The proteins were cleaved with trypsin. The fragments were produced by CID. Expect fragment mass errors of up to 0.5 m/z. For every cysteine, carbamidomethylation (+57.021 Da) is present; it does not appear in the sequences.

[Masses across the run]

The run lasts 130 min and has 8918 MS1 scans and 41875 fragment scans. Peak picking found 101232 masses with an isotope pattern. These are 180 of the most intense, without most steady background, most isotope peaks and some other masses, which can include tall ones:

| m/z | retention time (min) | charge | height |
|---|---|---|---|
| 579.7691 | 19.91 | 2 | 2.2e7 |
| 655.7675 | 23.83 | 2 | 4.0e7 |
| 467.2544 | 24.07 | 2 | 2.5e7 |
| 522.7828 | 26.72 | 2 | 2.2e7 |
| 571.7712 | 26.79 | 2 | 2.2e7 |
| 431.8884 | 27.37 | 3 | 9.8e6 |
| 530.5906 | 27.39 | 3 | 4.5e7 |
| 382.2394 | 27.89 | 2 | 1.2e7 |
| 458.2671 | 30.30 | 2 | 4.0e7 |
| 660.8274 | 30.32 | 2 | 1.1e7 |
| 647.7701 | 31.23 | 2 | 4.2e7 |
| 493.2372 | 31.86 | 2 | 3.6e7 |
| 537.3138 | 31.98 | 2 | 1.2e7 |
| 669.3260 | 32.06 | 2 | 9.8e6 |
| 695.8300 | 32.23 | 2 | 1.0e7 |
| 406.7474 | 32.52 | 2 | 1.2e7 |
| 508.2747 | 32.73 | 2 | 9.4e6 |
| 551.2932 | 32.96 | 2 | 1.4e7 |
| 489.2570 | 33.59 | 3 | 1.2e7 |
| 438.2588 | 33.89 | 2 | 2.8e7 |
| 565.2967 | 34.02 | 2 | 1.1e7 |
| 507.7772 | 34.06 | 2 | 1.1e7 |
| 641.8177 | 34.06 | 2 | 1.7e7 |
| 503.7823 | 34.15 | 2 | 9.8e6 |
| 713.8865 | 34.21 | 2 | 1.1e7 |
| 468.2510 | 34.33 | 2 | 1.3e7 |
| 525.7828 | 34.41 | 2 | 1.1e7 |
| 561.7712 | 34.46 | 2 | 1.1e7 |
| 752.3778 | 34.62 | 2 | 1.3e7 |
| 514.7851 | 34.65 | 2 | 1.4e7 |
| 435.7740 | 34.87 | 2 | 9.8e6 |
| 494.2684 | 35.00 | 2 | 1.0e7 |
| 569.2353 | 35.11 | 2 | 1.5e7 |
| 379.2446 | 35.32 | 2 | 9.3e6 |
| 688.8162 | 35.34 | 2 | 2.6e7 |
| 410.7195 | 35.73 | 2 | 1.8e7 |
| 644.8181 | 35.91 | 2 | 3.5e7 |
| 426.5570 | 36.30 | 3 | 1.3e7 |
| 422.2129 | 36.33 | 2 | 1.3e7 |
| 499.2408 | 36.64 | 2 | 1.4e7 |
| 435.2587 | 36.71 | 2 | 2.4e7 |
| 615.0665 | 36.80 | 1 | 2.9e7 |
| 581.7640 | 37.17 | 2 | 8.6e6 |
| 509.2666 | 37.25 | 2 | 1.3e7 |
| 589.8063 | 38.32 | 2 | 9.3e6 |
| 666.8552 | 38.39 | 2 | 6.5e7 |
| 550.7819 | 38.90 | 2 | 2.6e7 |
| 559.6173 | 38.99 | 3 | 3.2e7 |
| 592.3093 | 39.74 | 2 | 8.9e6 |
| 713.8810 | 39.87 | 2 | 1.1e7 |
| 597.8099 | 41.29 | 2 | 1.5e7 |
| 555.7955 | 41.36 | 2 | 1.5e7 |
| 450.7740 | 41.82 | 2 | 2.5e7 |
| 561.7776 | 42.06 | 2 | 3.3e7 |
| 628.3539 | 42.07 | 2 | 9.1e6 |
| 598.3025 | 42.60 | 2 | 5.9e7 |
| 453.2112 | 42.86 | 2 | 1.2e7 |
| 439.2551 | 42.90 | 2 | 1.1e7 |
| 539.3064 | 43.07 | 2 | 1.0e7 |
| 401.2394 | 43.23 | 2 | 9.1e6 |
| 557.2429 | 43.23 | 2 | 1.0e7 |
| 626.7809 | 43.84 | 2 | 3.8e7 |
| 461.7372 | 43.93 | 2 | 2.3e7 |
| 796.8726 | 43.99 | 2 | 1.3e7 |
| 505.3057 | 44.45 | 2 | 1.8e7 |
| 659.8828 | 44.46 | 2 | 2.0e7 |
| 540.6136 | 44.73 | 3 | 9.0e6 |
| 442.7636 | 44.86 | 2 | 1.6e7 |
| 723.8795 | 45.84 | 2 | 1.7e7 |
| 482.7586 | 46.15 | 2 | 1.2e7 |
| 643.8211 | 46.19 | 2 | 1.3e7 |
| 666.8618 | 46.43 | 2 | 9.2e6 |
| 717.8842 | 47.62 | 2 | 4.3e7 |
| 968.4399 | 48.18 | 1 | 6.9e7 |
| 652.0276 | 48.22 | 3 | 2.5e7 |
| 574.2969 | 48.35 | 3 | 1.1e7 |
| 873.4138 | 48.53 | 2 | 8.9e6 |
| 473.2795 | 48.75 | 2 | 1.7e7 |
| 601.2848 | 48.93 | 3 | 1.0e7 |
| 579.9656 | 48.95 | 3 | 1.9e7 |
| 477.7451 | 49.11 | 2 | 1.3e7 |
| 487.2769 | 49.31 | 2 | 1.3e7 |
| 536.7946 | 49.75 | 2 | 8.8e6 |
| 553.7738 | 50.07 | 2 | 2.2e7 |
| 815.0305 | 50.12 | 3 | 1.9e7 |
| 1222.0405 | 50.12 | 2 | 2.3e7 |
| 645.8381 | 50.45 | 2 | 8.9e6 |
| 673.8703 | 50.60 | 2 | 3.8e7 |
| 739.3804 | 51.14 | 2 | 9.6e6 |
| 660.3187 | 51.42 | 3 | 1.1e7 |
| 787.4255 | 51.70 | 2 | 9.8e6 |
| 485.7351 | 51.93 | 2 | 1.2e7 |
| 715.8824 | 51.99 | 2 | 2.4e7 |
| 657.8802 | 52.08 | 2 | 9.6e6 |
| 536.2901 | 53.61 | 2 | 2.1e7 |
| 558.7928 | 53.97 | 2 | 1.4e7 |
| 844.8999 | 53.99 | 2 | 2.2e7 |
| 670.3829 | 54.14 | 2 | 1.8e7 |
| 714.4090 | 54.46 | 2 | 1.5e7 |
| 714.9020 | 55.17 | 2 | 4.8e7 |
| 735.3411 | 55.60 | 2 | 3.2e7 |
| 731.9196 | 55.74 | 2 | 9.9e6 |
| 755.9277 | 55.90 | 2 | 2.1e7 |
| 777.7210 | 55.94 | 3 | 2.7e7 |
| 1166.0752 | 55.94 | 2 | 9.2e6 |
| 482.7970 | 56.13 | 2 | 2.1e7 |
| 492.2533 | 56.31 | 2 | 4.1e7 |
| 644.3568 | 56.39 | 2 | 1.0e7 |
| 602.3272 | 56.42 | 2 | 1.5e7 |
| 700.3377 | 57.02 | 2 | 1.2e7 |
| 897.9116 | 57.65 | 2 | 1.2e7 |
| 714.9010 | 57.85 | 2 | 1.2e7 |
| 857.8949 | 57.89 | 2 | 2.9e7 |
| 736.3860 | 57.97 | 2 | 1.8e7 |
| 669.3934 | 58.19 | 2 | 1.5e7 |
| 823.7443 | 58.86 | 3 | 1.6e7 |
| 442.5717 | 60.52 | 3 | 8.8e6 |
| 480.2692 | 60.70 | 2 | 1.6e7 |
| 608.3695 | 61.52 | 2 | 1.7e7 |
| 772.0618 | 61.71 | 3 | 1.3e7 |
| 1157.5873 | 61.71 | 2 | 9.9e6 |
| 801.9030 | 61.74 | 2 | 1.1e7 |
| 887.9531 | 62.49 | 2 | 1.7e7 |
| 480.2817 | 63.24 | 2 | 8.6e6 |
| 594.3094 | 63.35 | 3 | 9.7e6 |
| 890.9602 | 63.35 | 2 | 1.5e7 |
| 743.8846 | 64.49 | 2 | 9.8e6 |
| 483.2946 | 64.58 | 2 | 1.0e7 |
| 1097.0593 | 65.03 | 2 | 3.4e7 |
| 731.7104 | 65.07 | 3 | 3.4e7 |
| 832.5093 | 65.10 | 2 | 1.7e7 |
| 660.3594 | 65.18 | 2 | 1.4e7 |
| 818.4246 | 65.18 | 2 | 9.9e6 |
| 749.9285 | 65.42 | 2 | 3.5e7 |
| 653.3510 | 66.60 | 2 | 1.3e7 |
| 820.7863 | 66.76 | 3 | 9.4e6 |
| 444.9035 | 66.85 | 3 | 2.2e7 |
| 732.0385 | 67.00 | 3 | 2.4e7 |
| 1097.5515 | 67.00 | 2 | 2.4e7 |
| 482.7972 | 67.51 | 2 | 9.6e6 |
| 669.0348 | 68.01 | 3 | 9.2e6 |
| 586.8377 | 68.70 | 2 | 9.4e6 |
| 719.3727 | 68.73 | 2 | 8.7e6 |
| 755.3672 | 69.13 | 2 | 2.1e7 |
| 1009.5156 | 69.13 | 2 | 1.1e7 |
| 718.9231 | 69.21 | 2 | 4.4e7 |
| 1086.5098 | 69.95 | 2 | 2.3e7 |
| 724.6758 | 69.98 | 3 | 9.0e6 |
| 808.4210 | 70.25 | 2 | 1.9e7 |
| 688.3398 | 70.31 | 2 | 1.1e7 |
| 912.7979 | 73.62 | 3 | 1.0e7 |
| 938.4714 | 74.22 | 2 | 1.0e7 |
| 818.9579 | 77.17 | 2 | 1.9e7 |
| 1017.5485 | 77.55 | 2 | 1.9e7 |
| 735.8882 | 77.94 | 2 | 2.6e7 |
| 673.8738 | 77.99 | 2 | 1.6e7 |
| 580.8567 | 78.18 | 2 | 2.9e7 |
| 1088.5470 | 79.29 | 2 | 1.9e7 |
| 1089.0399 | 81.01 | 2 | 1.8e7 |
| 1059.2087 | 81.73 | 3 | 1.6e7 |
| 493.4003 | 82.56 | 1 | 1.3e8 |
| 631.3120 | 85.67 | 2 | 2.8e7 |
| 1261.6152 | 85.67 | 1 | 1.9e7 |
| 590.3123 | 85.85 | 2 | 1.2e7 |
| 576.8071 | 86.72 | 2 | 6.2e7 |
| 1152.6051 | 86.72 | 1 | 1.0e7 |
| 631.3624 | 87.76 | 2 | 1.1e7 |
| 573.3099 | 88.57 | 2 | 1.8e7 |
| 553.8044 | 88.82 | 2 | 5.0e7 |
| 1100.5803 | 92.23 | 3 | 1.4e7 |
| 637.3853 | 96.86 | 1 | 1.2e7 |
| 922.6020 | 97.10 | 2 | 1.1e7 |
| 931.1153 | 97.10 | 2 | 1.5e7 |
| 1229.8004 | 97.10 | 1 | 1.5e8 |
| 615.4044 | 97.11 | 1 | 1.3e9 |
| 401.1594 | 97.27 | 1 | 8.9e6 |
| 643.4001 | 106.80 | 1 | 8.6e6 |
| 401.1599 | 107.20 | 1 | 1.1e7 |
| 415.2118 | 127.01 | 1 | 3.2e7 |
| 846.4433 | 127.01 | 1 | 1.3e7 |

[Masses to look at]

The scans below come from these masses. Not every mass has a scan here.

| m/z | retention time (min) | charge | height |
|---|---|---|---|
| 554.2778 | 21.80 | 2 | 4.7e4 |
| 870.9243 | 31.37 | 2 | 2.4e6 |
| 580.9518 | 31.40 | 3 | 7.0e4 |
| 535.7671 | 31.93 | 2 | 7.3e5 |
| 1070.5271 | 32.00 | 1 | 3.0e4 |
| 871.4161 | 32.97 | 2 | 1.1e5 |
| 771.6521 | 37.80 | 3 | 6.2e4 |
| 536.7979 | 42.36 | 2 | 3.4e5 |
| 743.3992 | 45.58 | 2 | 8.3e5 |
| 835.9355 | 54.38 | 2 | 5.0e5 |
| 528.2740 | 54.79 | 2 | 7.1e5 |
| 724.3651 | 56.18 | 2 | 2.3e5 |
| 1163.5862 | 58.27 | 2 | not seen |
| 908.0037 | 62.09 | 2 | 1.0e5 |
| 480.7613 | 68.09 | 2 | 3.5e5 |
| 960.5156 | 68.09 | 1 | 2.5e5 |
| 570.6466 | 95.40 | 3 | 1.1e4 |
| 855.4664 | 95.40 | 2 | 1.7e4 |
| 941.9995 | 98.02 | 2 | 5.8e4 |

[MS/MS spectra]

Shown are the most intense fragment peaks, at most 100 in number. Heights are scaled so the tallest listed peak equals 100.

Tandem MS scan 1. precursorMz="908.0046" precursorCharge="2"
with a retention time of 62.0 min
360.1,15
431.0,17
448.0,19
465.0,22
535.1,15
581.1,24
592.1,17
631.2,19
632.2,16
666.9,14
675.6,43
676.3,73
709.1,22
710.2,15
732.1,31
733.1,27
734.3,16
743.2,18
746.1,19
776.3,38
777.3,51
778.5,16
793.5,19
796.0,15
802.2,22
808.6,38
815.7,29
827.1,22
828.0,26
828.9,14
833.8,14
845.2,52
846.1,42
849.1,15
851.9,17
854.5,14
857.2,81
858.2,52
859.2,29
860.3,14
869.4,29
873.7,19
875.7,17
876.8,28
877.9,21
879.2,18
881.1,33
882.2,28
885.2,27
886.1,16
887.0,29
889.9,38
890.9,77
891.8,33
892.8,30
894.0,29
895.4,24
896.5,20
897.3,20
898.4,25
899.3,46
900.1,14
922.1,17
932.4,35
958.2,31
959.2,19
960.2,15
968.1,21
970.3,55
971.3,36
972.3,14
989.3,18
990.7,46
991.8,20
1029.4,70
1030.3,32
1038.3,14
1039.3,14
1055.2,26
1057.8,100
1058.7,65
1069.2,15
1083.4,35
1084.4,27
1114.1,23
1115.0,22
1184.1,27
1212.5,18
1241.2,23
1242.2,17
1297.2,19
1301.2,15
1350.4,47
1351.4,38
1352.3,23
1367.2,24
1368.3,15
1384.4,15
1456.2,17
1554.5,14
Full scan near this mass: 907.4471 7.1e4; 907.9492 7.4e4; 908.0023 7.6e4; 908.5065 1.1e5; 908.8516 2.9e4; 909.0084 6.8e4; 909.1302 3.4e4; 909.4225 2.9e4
ID: YVSDPGLILGQQIAVNK (0.99)
Peaks accounted for: 857.2 y8, 970.3 y9, 845.2 b8, 858.2 y8 iso1, 1350.4 y13, 675.6 y13^2, 1351.4 y13 iso1, 971.3 y9 iso1, 1083.4 y10, 732.1 b7, 958.2 b9, 1084.4 y10 iso1, 827.1 b8-H2O, 465.0 b4, 959.2 b9 iso1, 431.0 y4, 1384.4 b13, 360.1 y3

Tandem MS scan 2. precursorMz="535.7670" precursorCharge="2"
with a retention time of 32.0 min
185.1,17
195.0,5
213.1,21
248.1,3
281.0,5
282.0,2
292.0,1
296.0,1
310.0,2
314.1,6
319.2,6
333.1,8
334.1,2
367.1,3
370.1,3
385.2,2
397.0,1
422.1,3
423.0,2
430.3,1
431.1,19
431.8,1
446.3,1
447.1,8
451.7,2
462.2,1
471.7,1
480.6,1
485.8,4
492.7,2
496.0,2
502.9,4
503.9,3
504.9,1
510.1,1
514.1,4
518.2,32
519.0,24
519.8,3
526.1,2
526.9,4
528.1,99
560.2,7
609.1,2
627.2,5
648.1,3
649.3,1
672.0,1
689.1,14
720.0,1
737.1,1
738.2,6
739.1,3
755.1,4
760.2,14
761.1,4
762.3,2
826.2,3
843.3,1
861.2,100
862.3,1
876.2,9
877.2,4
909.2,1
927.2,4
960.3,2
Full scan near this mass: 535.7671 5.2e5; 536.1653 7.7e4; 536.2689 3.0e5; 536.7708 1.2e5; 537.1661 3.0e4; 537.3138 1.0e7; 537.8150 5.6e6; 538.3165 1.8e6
ID: GHDISVEWK (0.90)
Peaks accounted for: 876.2 y7, 333.1 y2, 738.2 b7, 281.0 y4^2, 195.0 b2, 877.2 y7 iso1, 648.1 y5, 739.1 b7 iso1, 310.0 b3, 609.1 b6, 649.3 y5 iso1

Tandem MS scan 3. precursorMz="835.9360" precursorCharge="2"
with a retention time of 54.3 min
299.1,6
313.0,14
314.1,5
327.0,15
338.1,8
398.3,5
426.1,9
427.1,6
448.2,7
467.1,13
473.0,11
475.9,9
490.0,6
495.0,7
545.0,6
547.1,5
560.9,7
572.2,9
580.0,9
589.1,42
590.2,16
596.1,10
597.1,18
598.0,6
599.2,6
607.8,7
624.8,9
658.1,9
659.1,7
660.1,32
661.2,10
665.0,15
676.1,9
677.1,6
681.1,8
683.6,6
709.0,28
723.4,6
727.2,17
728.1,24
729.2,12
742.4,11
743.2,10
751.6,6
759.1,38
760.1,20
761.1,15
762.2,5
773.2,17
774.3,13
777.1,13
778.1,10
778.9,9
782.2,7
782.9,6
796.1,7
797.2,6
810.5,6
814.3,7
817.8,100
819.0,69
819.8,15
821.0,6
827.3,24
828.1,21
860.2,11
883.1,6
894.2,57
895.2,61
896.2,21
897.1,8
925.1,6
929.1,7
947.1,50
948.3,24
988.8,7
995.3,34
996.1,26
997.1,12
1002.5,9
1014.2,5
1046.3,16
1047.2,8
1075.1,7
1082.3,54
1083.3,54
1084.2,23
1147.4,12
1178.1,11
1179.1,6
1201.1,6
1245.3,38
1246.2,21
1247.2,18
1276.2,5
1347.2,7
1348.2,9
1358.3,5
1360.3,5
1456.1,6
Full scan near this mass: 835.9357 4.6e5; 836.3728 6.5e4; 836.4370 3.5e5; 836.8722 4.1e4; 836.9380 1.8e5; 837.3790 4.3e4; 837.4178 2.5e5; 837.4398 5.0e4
ID: VNVLYSTPSIYTDAK (0.99)
Peaks accounted for: 894.2 y8, 1082.3 y10, 589.1 b5, 759.1 b7-H2O, 1245.3 y11, 995.3 y9, 996.1 y9 iso1, 1246.2 y11 iso1, 597.1 y5, 590.2 b5 iso1, 313.0 b3, 777.1 b7, 426.1 b4, 676.1 b6, 580.0 y5-NH3, 658.1 b6-H2O, 572.2 b5-NH3, 598.0 y5 iso1

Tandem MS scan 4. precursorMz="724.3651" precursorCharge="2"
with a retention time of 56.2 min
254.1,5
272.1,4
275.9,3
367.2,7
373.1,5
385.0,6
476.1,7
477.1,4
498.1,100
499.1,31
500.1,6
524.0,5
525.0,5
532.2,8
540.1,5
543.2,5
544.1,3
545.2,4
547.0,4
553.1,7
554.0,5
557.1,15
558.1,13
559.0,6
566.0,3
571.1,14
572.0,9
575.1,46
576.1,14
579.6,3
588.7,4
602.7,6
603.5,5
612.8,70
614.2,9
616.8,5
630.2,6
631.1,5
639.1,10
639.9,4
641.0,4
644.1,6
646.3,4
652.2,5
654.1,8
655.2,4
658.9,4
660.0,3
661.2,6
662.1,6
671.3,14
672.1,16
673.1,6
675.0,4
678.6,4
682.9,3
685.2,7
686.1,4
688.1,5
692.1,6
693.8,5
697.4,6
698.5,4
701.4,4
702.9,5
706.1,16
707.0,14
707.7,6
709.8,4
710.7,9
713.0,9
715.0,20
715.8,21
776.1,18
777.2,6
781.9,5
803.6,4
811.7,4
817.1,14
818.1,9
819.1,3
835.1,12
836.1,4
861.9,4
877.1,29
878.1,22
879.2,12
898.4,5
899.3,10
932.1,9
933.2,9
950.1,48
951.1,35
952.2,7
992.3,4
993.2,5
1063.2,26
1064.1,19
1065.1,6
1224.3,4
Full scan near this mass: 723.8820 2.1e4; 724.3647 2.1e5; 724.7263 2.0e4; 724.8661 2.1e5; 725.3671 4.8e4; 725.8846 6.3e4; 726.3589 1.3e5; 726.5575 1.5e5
ID: AVTLWTYDPPER (0.99)
Peaks accounted for: 498.1 y4, 950.1 b8, 951.1 b8 iso1, 499.1 y4 iso1, 877.1 y7, 1063.2 y8, 715.0 precursor-H2O^2, 1064.1 y8 iso1, 776.1 y6, 672.1 b6, 817.1 b7-H2O, 571.1 b5, 835.1 b7, 639.1 y10^2, 818.1 b7-H2O iso1, 654.1 b6-H2O, 553.1 b5-H2O, 777.2 y6 iso1, 385.0 b4, 673.1 b6 iso1, 655.2 b6-H2O iso1, 836.1 b7 iso1, 272.1 b3

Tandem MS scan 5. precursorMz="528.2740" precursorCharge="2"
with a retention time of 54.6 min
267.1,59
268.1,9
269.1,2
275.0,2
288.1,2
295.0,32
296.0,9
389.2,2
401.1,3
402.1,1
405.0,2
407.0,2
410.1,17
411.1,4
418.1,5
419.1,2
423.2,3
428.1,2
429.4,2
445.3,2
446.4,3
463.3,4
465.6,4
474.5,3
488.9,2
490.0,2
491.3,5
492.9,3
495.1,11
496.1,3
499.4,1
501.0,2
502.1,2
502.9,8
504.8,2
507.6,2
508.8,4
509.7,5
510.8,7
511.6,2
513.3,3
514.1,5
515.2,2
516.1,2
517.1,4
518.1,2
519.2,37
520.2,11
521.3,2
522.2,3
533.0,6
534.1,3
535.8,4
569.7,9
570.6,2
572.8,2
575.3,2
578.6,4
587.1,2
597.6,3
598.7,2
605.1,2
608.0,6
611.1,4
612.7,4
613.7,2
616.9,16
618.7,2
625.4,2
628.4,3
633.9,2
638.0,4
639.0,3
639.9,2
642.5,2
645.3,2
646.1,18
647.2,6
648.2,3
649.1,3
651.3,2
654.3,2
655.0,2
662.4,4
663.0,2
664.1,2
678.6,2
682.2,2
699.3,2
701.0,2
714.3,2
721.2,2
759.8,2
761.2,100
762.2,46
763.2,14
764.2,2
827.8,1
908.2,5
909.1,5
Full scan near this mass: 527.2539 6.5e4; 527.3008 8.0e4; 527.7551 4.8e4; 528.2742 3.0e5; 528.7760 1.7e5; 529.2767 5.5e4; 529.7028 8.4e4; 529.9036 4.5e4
ID: FFDLDATVK (0.99)
Peaks accounted for: 761.2 y7, 267.1 a2 or y5^2, 762.2 y7 iso1, 519.2 precursor-H2O^2, 295.0 b2, 646.1 y6, 410.1 b3, 495.1 a4, 647.2 y6 iso1, 533.0 y5, 908.2 y8, 418.1 y4, 411.1 b3 iso1, 638.0 b5, 516.1 y5-NH3, 419.1 y4 iso1

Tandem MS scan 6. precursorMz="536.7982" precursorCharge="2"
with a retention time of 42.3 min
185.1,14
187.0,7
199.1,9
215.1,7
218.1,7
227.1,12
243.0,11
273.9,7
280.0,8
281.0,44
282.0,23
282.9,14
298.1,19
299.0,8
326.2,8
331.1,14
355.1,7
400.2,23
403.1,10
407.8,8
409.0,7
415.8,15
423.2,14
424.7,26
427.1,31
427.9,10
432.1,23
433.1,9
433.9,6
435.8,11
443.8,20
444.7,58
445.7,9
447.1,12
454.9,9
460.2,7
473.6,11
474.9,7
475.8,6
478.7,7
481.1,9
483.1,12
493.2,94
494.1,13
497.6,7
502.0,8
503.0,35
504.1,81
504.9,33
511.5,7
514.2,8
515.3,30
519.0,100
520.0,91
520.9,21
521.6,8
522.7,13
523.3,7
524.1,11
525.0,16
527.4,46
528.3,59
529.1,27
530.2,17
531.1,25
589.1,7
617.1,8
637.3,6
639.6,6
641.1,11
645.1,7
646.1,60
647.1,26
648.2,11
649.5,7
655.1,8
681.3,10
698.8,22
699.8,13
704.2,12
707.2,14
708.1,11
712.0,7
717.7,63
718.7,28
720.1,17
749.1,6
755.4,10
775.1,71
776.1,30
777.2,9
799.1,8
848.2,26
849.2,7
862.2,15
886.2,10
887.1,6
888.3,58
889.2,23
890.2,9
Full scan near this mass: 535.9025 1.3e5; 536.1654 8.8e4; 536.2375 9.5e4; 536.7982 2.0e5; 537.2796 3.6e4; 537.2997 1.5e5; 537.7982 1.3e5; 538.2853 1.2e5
ID: SPLEDVTLAK (0.99)
Peaks accounted for: 493.2 y9^2, 775.1 y7, 646.1 y6, 444.7 y8^2, 888.3 y8, 527.4 precursor-H2O^2, 427.1 b4, 776.1 y7 iso1, 647.1 y6 iso1, 531.1 y5, 432.1 y4, 889.2 y8 iso1, 298.1 b3, 331.1 y3, 524.1 b5-H2O, 641.1 b6, 427.9 b4 iso1, 433.1 y4 iso1, 280.0 b3-H2O, 218.1 y2

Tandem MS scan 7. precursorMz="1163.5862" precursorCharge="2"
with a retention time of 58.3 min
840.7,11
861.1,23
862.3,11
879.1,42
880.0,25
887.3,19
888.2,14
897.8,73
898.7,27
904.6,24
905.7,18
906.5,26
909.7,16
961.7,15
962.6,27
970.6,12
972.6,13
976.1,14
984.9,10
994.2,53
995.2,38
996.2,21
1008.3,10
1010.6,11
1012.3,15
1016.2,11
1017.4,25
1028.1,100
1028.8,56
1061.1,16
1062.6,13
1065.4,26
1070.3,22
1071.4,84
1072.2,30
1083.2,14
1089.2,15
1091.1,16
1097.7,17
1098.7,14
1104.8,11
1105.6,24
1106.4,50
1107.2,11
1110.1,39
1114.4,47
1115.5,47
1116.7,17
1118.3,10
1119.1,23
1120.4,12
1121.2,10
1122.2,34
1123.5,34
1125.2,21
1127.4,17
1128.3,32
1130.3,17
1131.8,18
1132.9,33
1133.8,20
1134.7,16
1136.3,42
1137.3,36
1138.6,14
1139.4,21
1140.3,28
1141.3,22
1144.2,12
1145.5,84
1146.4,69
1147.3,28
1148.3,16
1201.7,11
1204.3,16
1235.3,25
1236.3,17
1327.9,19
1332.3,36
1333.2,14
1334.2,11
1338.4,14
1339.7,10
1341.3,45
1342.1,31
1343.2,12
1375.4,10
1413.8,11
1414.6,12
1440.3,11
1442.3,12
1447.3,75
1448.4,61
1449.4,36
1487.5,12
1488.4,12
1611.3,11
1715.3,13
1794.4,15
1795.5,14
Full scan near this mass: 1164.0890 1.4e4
ID: ALSPYPSYPDLKPPTSPSPSQP (0.99)
Peaks accounted for: 1028.1 y19^2, 1071.4 y20^2, 1447.3 y14, 897.8 y17^2, 1448.4 y14 iso1, 994.2 y10, 879.1 b8, 995.2 y10 iso1, 1332.3 b12, 1122.2 y11, 1235.3 y12, 880.0 b8 iso1, 861.1 b8-H2O, 1236.3 y12 iso1, 1091.1 b10, 1204.3 b11, 1333.2 b12 iso1, 976.1 b9, 862.3 b8-H2O iso1

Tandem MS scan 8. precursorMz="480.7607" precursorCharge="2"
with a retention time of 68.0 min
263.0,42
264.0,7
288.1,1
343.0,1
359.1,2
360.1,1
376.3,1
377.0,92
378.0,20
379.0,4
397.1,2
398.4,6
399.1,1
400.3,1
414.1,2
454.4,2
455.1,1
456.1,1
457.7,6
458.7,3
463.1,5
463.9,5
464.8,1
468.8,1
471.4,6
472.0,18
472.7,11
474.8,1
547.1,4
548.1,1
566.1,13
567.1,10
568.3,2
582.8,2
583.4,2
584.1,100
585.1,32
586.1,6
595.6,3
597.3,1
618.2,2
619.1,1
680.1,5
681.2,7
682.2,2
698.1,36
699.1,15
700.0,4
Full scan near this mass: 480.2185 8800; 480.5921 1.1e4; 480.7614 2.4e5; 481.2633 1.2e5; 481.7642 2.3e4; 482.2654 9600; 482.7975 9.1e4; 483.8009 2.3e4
ID: QTLAGLNPF (0.98)
Peaks accounted for: 584.1 b6, 377.0 y3, 263.0 y2, 698.1 b7, 585.1 b6 iso1, 378.0 y3 iso1, 699.1 b7 iso1, 566.1 b6-H2O, 472.7 precursor-NH3^2, 681.2 b7-NH3, 680.1 b7-H2O, 547.1 y5, 359.1 y3-H2O, 682.2 b7-NH3 iso1, 548.1 y5 iso1

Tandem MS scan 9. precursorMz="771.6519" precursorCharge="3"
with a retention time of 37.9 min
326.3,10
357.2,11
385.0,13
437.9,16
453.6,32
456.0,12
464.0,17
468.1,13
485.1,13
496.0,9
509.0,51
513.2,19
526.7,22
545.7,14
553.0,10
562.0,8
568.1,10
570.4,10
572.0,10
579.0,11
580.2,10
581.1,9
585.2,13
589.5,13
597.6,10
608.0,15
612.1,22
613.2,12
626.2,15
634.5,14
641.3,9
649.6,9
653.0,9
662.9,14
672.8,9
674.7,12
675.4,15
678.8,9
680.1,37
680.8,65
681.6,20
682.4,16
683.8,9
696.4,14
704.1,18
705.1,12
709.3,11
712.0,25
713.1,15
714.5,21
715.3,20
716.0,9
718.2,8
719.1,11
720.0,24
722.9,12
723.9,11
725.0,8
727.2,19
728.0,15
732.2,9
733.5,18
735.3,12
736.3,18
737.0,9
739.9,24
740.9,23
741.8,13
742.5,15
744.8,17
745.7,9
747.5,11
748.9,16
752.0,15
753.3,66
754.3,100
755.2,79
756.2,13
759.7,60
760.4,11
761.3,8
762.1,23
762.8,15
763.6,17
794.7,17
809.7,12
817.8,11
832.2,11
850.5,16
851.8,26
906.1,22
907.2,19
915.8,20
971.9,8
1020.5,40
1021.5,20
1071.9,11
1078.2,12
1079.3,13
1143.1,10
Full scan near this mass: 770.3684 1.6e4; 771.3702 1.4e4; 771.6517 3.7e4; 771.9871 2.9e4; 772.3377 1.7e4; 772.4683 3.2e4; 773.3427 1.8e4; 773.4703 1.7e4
ID: ASDPLENYCKDNPETDECR (0.99)
Peaks accounted for: 753.3 b13^2, 680.8 y16^3, 1020.5 y16^2 or y8, 680.1 y5, 453.6 y7^2, 906.1 y7, 727.2 b7, 464.0 y3, 579.0 y4, 568.1 y9^2, 971.9 y15^2

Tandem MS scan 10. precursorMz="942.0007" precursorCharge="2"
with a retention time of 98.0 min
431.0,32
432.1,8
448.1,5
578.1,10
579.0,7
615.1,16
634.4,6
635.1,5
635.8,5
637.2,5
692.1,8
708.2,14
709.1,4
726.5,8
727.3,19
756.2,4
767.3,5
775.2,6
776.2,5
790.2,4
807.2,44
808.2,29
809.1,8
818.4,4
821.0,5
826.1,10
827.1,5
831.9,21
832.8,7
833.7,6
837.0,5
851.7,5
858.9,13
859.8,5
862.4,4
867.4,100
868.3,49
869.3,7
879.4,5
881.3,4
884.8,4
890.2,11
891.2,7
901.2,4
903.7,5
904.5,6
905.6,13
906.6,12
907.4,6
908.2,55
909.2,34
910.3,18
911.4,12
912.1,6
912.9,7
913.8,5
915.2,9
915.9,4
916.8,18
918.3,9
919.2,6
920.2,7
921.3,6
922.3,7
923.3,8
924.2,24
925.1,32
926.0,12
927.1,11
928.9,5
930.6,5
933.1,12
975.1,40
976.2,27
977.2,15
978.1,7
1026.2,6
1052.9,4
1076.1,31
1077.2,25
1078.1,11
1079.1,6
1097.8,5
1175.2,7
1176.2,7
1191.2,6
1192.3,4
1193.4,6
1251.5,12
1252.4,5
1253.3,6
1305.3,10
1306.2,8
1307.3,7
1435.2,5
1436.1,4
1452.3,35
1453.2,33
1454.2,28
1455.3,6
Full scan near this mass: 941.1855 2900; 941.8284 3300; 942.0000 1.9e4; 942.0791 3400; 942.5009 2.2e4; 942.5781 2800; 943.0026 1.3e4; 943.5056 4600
ID: QPVGVVGAVTPWNFPLAM (0.35) or none of these (0.65)
Peaks accounted for: 908.2 b10, 807.2 b9, 975.1 y8, 1452.3 b14, 909.2 b10 iso1, 1453.2 b14 iso1, 431.0 y4, 1076.1 y9, 808.2 b9 iso1, 976.2 y8 iso1, 1077.2 y9 iso1, 708.2 b8, 890.2 b10-H2O, 578.1 y5, 1305.3 b13, 432.1 y4 iso1, 692.1 y6, 1306.2 b13 iso1, 1175.2 y10, 637.2 b7, 709.1 b8 iso1, 790.2 b9-NH3

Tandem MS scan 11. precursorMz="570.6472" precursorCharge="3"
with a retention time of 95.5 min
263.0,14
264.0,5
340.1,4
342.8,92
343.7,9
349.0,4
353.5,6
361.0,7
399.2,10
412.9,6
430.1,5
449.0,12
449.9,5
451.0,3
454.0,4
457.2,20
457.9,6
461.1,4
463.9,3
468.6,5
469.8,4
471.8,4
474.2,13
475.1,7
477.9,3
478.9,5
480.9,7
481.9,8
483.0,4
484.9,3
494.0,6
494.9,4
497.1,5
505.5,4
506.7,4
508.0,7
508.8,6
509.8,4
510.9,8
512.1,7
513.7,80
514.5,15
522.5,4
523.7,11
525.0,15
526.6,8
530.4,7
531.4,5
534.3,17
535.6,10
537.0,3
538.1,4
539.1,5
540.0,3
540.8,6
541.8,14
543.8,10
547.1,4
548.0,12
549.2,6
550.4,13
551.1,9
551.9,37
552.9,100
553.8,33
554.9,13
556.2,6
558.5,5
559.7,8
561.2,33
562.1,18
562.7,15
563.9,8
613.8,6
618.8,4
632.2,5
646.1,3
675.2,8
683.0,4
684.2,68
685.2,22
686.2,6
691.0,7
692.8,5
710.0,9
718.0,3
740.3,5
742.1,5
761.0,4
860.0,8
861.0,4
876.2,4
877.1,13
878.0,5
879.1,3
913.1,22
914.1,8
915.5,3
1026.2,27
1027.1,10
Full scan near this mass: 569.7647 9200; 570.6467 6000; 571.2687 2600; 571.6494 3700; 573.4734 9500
ID: DQLQEWLIPLLEGR (0.90)
Peaks accounted for: 552.9 b9-H2O^2, 342.8 y6^2, 513.7 b8^2, 684.2 y6, 1026.2 b8, 685.2 y6 iso1, 913.1 b7, 474.2 y4, 399.2 y7^2, 1027.1 b8 iso1, 914.1 b7 iso1, 361.0 y3

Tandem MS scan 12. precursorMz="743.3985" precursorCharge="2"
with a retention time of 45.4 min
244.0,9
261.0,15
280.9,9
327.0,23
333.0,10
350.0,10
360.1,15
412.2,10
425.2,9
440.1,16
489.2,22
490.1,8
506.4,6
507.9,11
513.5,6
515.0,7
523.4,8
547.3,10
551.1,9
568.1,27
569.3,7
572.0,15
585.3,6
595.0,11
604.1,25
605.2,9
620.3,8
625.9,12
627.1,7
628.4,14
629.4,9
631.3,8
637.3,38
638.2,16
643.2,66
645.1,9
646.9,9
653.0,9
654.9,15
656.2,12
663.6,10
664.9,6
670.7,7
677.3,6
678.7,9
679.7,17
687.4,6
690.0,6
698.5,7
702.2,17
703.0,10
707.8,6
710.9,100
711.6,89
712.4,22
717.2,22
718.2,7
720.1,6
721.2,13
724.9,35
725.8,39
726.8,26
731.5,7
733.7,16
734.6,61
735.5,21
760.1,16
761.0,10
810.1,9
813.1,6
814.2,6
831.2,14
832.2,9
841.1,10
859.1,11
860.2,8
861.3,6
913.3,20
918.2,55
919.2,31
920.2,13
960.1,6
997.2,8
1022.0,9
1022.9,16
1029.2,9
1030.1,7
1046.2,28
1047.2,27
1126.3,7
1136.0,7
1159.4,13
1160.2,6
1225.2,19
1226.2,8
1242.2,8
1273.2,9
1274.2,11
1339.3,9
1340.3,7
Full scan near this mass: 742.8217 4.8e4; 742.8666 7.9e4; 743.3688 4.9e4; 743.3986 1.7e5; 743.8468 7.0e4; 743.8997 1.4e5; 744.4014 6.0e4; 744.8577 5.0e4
ID: LVNLQSNLDEVNK (0.99)
Peaks accounted for: 734.6 precursor-H2O^2, 918.2 y8, 637.3 y11^2, 919.2 y8 iso1, 1046.2 y9, 568.1 b5, 604.1 y5, 327.0 b3, 489.2 y4, 717.2 y6, 1225.2 b11, 440.1 b4, 360.1 y3, 261.0 y2, 831.2 y7, 1159.4 y10, 412.2 a4, 605.2 y5 iso1, 1273.2 y11, 1339.3 b12, 832.2 y7 iso1, 551.1 b5-NH3, 997.2 b9, 490.1 y4 iso1, 1226.2 b11 iso1, 1126.3 b10, 1340.3 b12 iso1, 718.2 y6 iso1, 814.2 y7-NH3, 813.1 y7-H2O

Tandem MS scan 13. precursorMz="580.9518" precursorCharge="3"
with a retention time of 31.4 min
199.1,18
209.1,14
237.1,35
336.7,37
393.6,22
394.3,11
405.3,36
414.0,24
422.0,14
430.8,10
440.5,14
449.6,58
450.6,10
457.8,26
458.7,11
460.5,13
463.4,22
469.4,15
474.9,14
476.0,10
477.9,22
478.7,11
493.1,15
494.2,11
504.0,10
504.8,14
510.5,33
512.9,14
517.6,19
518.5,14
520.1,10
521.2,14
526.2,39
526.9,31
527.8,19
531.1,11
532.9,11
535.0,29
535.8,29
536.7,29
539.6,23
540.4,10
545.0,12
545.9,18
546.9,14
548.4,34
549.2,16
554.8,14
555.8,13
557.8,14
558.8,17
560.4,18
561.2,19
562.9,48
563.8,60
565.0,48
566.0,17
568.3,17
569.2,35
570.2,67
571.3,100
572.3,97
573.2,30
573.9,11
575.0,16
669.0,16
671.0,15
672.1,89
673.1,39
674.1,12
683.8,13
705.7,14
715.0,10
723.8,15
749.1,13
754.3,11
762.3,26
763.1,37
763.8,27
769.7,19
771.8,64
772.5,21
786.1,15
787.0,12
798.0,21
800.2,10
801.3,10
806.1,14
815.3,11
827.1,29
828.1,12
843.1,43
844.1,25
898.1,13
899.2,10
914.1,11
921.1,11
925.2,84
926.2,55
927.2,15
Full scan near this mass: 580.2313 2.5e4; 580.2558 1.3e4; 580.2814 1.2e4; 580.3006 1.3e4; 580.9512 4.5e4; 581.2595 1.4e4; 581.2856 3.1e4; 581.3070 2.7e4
ID: VVDGPNSSAAGNPDEIAK (0.99)
Peaks accounted for: 672.1 y6, 771.8 y16^2, 449.6 b10^2, 673.1 y6 iso1, 405.3 b9-H2O^2, 536.7 y11^2, 457.8 y9^2, 762.3 b16^2, 798.0 b17^2, 199.1 b2

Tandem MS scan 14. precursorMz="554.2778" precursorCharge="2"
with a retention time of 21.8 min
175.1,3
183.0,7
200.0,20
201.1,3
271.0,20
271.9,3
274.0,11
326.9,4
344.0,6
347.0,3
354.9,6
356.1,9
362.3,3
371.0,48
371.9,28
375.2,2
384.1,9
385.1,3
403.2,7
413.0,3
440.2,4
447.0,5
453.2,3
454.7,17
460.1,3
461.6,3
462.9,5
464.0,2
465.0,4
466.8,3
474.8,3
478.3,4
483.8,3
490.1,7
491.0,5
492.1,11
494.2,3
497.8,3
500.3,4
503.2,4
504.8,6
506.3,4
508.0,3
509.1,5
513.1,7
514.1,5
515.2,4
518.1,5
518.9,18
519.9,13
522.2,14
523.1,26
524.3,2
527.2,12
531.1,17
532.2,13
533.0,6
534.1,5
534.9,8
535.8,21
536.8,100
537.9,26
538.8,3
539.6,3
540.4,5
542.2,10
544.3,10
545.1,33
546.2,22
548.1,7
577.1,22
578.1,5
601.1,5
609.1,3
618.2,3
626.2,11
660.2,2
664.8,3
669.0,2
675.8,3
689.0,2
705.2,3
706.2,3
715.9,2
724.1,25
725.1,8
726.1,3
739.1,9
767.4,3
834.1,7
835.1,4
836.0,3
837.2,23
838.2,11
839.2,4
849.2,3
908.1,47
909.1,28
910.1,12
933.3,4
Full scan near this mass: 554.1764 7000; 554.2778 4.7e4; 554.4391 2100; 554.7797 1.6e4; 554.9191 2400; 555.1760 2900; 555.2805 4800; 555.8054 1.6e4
ID: AQALM[+15.9949]SSEVR (0.99)
Peaks accounted for: 908.1 y8, 545.1 precursor-H2O^2, 909.1 y8 iso1, 724.1 y6, 837.2 y7, 577.1 y5, 271.0 b3, 200.0 b2, 518.9 y9^2, 454.7 y8^2, 531.1 b5, 274.0 y2, 838.2 y7 iso1, 356.1 a4, 384.1 b4, 725.1 y6 iso1, 403.2 y3, 490.1 y4, 513.1 b5-H2O, 183.0 b2-NH3, 834.1 b8, 578.1 y5 iso1, 835.1 b8 iso1, 933.3 b9, 706.2 y6-H2O, 705.2 b7, 618.2 b6, 175.1 y1

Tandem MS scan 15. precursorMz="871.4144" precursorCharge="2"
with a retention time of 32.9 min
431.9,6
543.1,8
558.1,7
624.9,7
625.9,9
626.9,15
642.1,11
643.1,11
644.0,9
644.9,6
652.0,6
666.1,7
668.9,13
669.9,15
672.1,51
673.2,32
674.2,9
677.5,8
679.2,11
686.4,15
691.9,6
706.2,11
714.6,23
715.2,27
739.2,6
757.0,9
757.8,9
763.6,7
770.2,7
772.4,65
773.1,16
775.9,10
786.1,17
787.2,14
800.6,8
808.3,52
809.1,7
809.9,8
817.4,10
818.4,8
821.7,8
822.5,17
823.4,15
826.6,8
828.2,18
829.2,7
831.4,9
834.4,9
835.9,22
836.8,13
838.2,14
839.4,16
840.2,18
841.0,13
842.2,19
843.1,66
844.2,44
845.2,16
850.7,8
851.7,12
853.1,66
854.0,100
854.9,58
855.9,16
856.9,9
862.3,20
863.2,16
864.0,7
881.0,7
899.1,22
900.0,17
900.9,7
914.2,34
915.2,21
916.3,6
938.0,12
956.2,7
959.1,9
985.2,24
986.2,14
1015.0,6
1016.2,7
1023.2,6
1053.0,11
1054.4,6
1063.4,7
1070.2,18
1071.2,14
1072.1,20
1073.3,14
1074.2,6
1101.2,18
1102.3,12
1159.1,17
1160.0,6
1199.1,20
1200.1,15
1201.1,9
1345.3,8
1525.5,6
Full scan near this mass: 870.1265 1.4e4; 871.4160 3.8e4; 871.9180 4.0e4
ID: VVDGPN[+0.9840]SSAAGNPDEIAK (0.95)
Peaks accounted for: 843.1 y8, 772.4 y16^2, 672.1 y6, 844.2 y8 iso1, 914.2 y9, 985.2 y10, 714.6 y15^2, 899.1 b10, 915.2 y9 iso1, 862.3 precursor-H2O^2, 828.2 b9, 1070.2 b12, 786.1 y7, 669.9 b7, 1071.2 b12 iso1, 986.2 y10 iso1, 642.1 a7, 757.0 b8, 821.7 y17^2, 829.2 b9 iso1, 956.2 b11, 652.0 b7-H2O, 739.2 b8-H2O, 1054.4 y11-H2O, 1525.5 y16-H2O

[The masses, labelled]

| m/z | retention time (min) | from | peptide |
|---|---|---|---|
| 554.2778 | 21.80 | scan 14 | AQALM[+15.9949]SSEVR |
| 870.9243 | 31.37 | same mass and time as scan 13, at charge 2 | VVDGPNSSAAGNPDEIAK |
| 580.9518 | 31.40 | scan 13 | VVDGPNSSAAGNPDEIAK |
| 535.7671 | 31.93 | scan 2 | GHDISVEWK |
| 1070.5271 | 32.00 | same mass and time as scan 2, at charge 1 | GHDISVEWK |
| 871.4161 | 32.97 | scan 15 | VVDGPN[+0.9840]SSAAGNPDEIAK |
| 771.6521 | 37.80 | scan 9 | ASDPLENYCKDNPETDECR |
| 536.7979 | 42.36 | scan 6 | SPLEDVTLAK |
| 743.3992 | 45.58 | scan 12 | LVNLQSNLDEVNK |
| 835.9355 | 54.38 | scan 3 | VNVLYSTPSIYTDAK |
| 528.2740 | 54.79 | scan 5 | FFDLDATVK |
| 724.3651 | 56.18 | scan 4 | AVTLWTYDPPER |
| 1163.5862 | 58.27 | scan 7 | ALSPYPSYPDLKPPTSPSPSQP |
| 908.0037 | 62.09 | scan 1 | YVSDPGLILGQQIAVNK |
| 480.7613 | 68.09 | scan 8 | QTLAGLNPF |
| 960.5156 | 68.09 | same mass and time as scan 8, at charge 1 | QTLAGLNPF |
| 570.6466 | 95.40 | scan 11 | DQLQEWLIPLLEGR |
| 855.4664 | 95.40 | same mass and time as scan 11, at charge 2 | DQLQEWLIPLLEGR |
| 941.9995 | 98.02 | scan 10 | QPVGVVGAVTPWNFPLAM (only a guess) |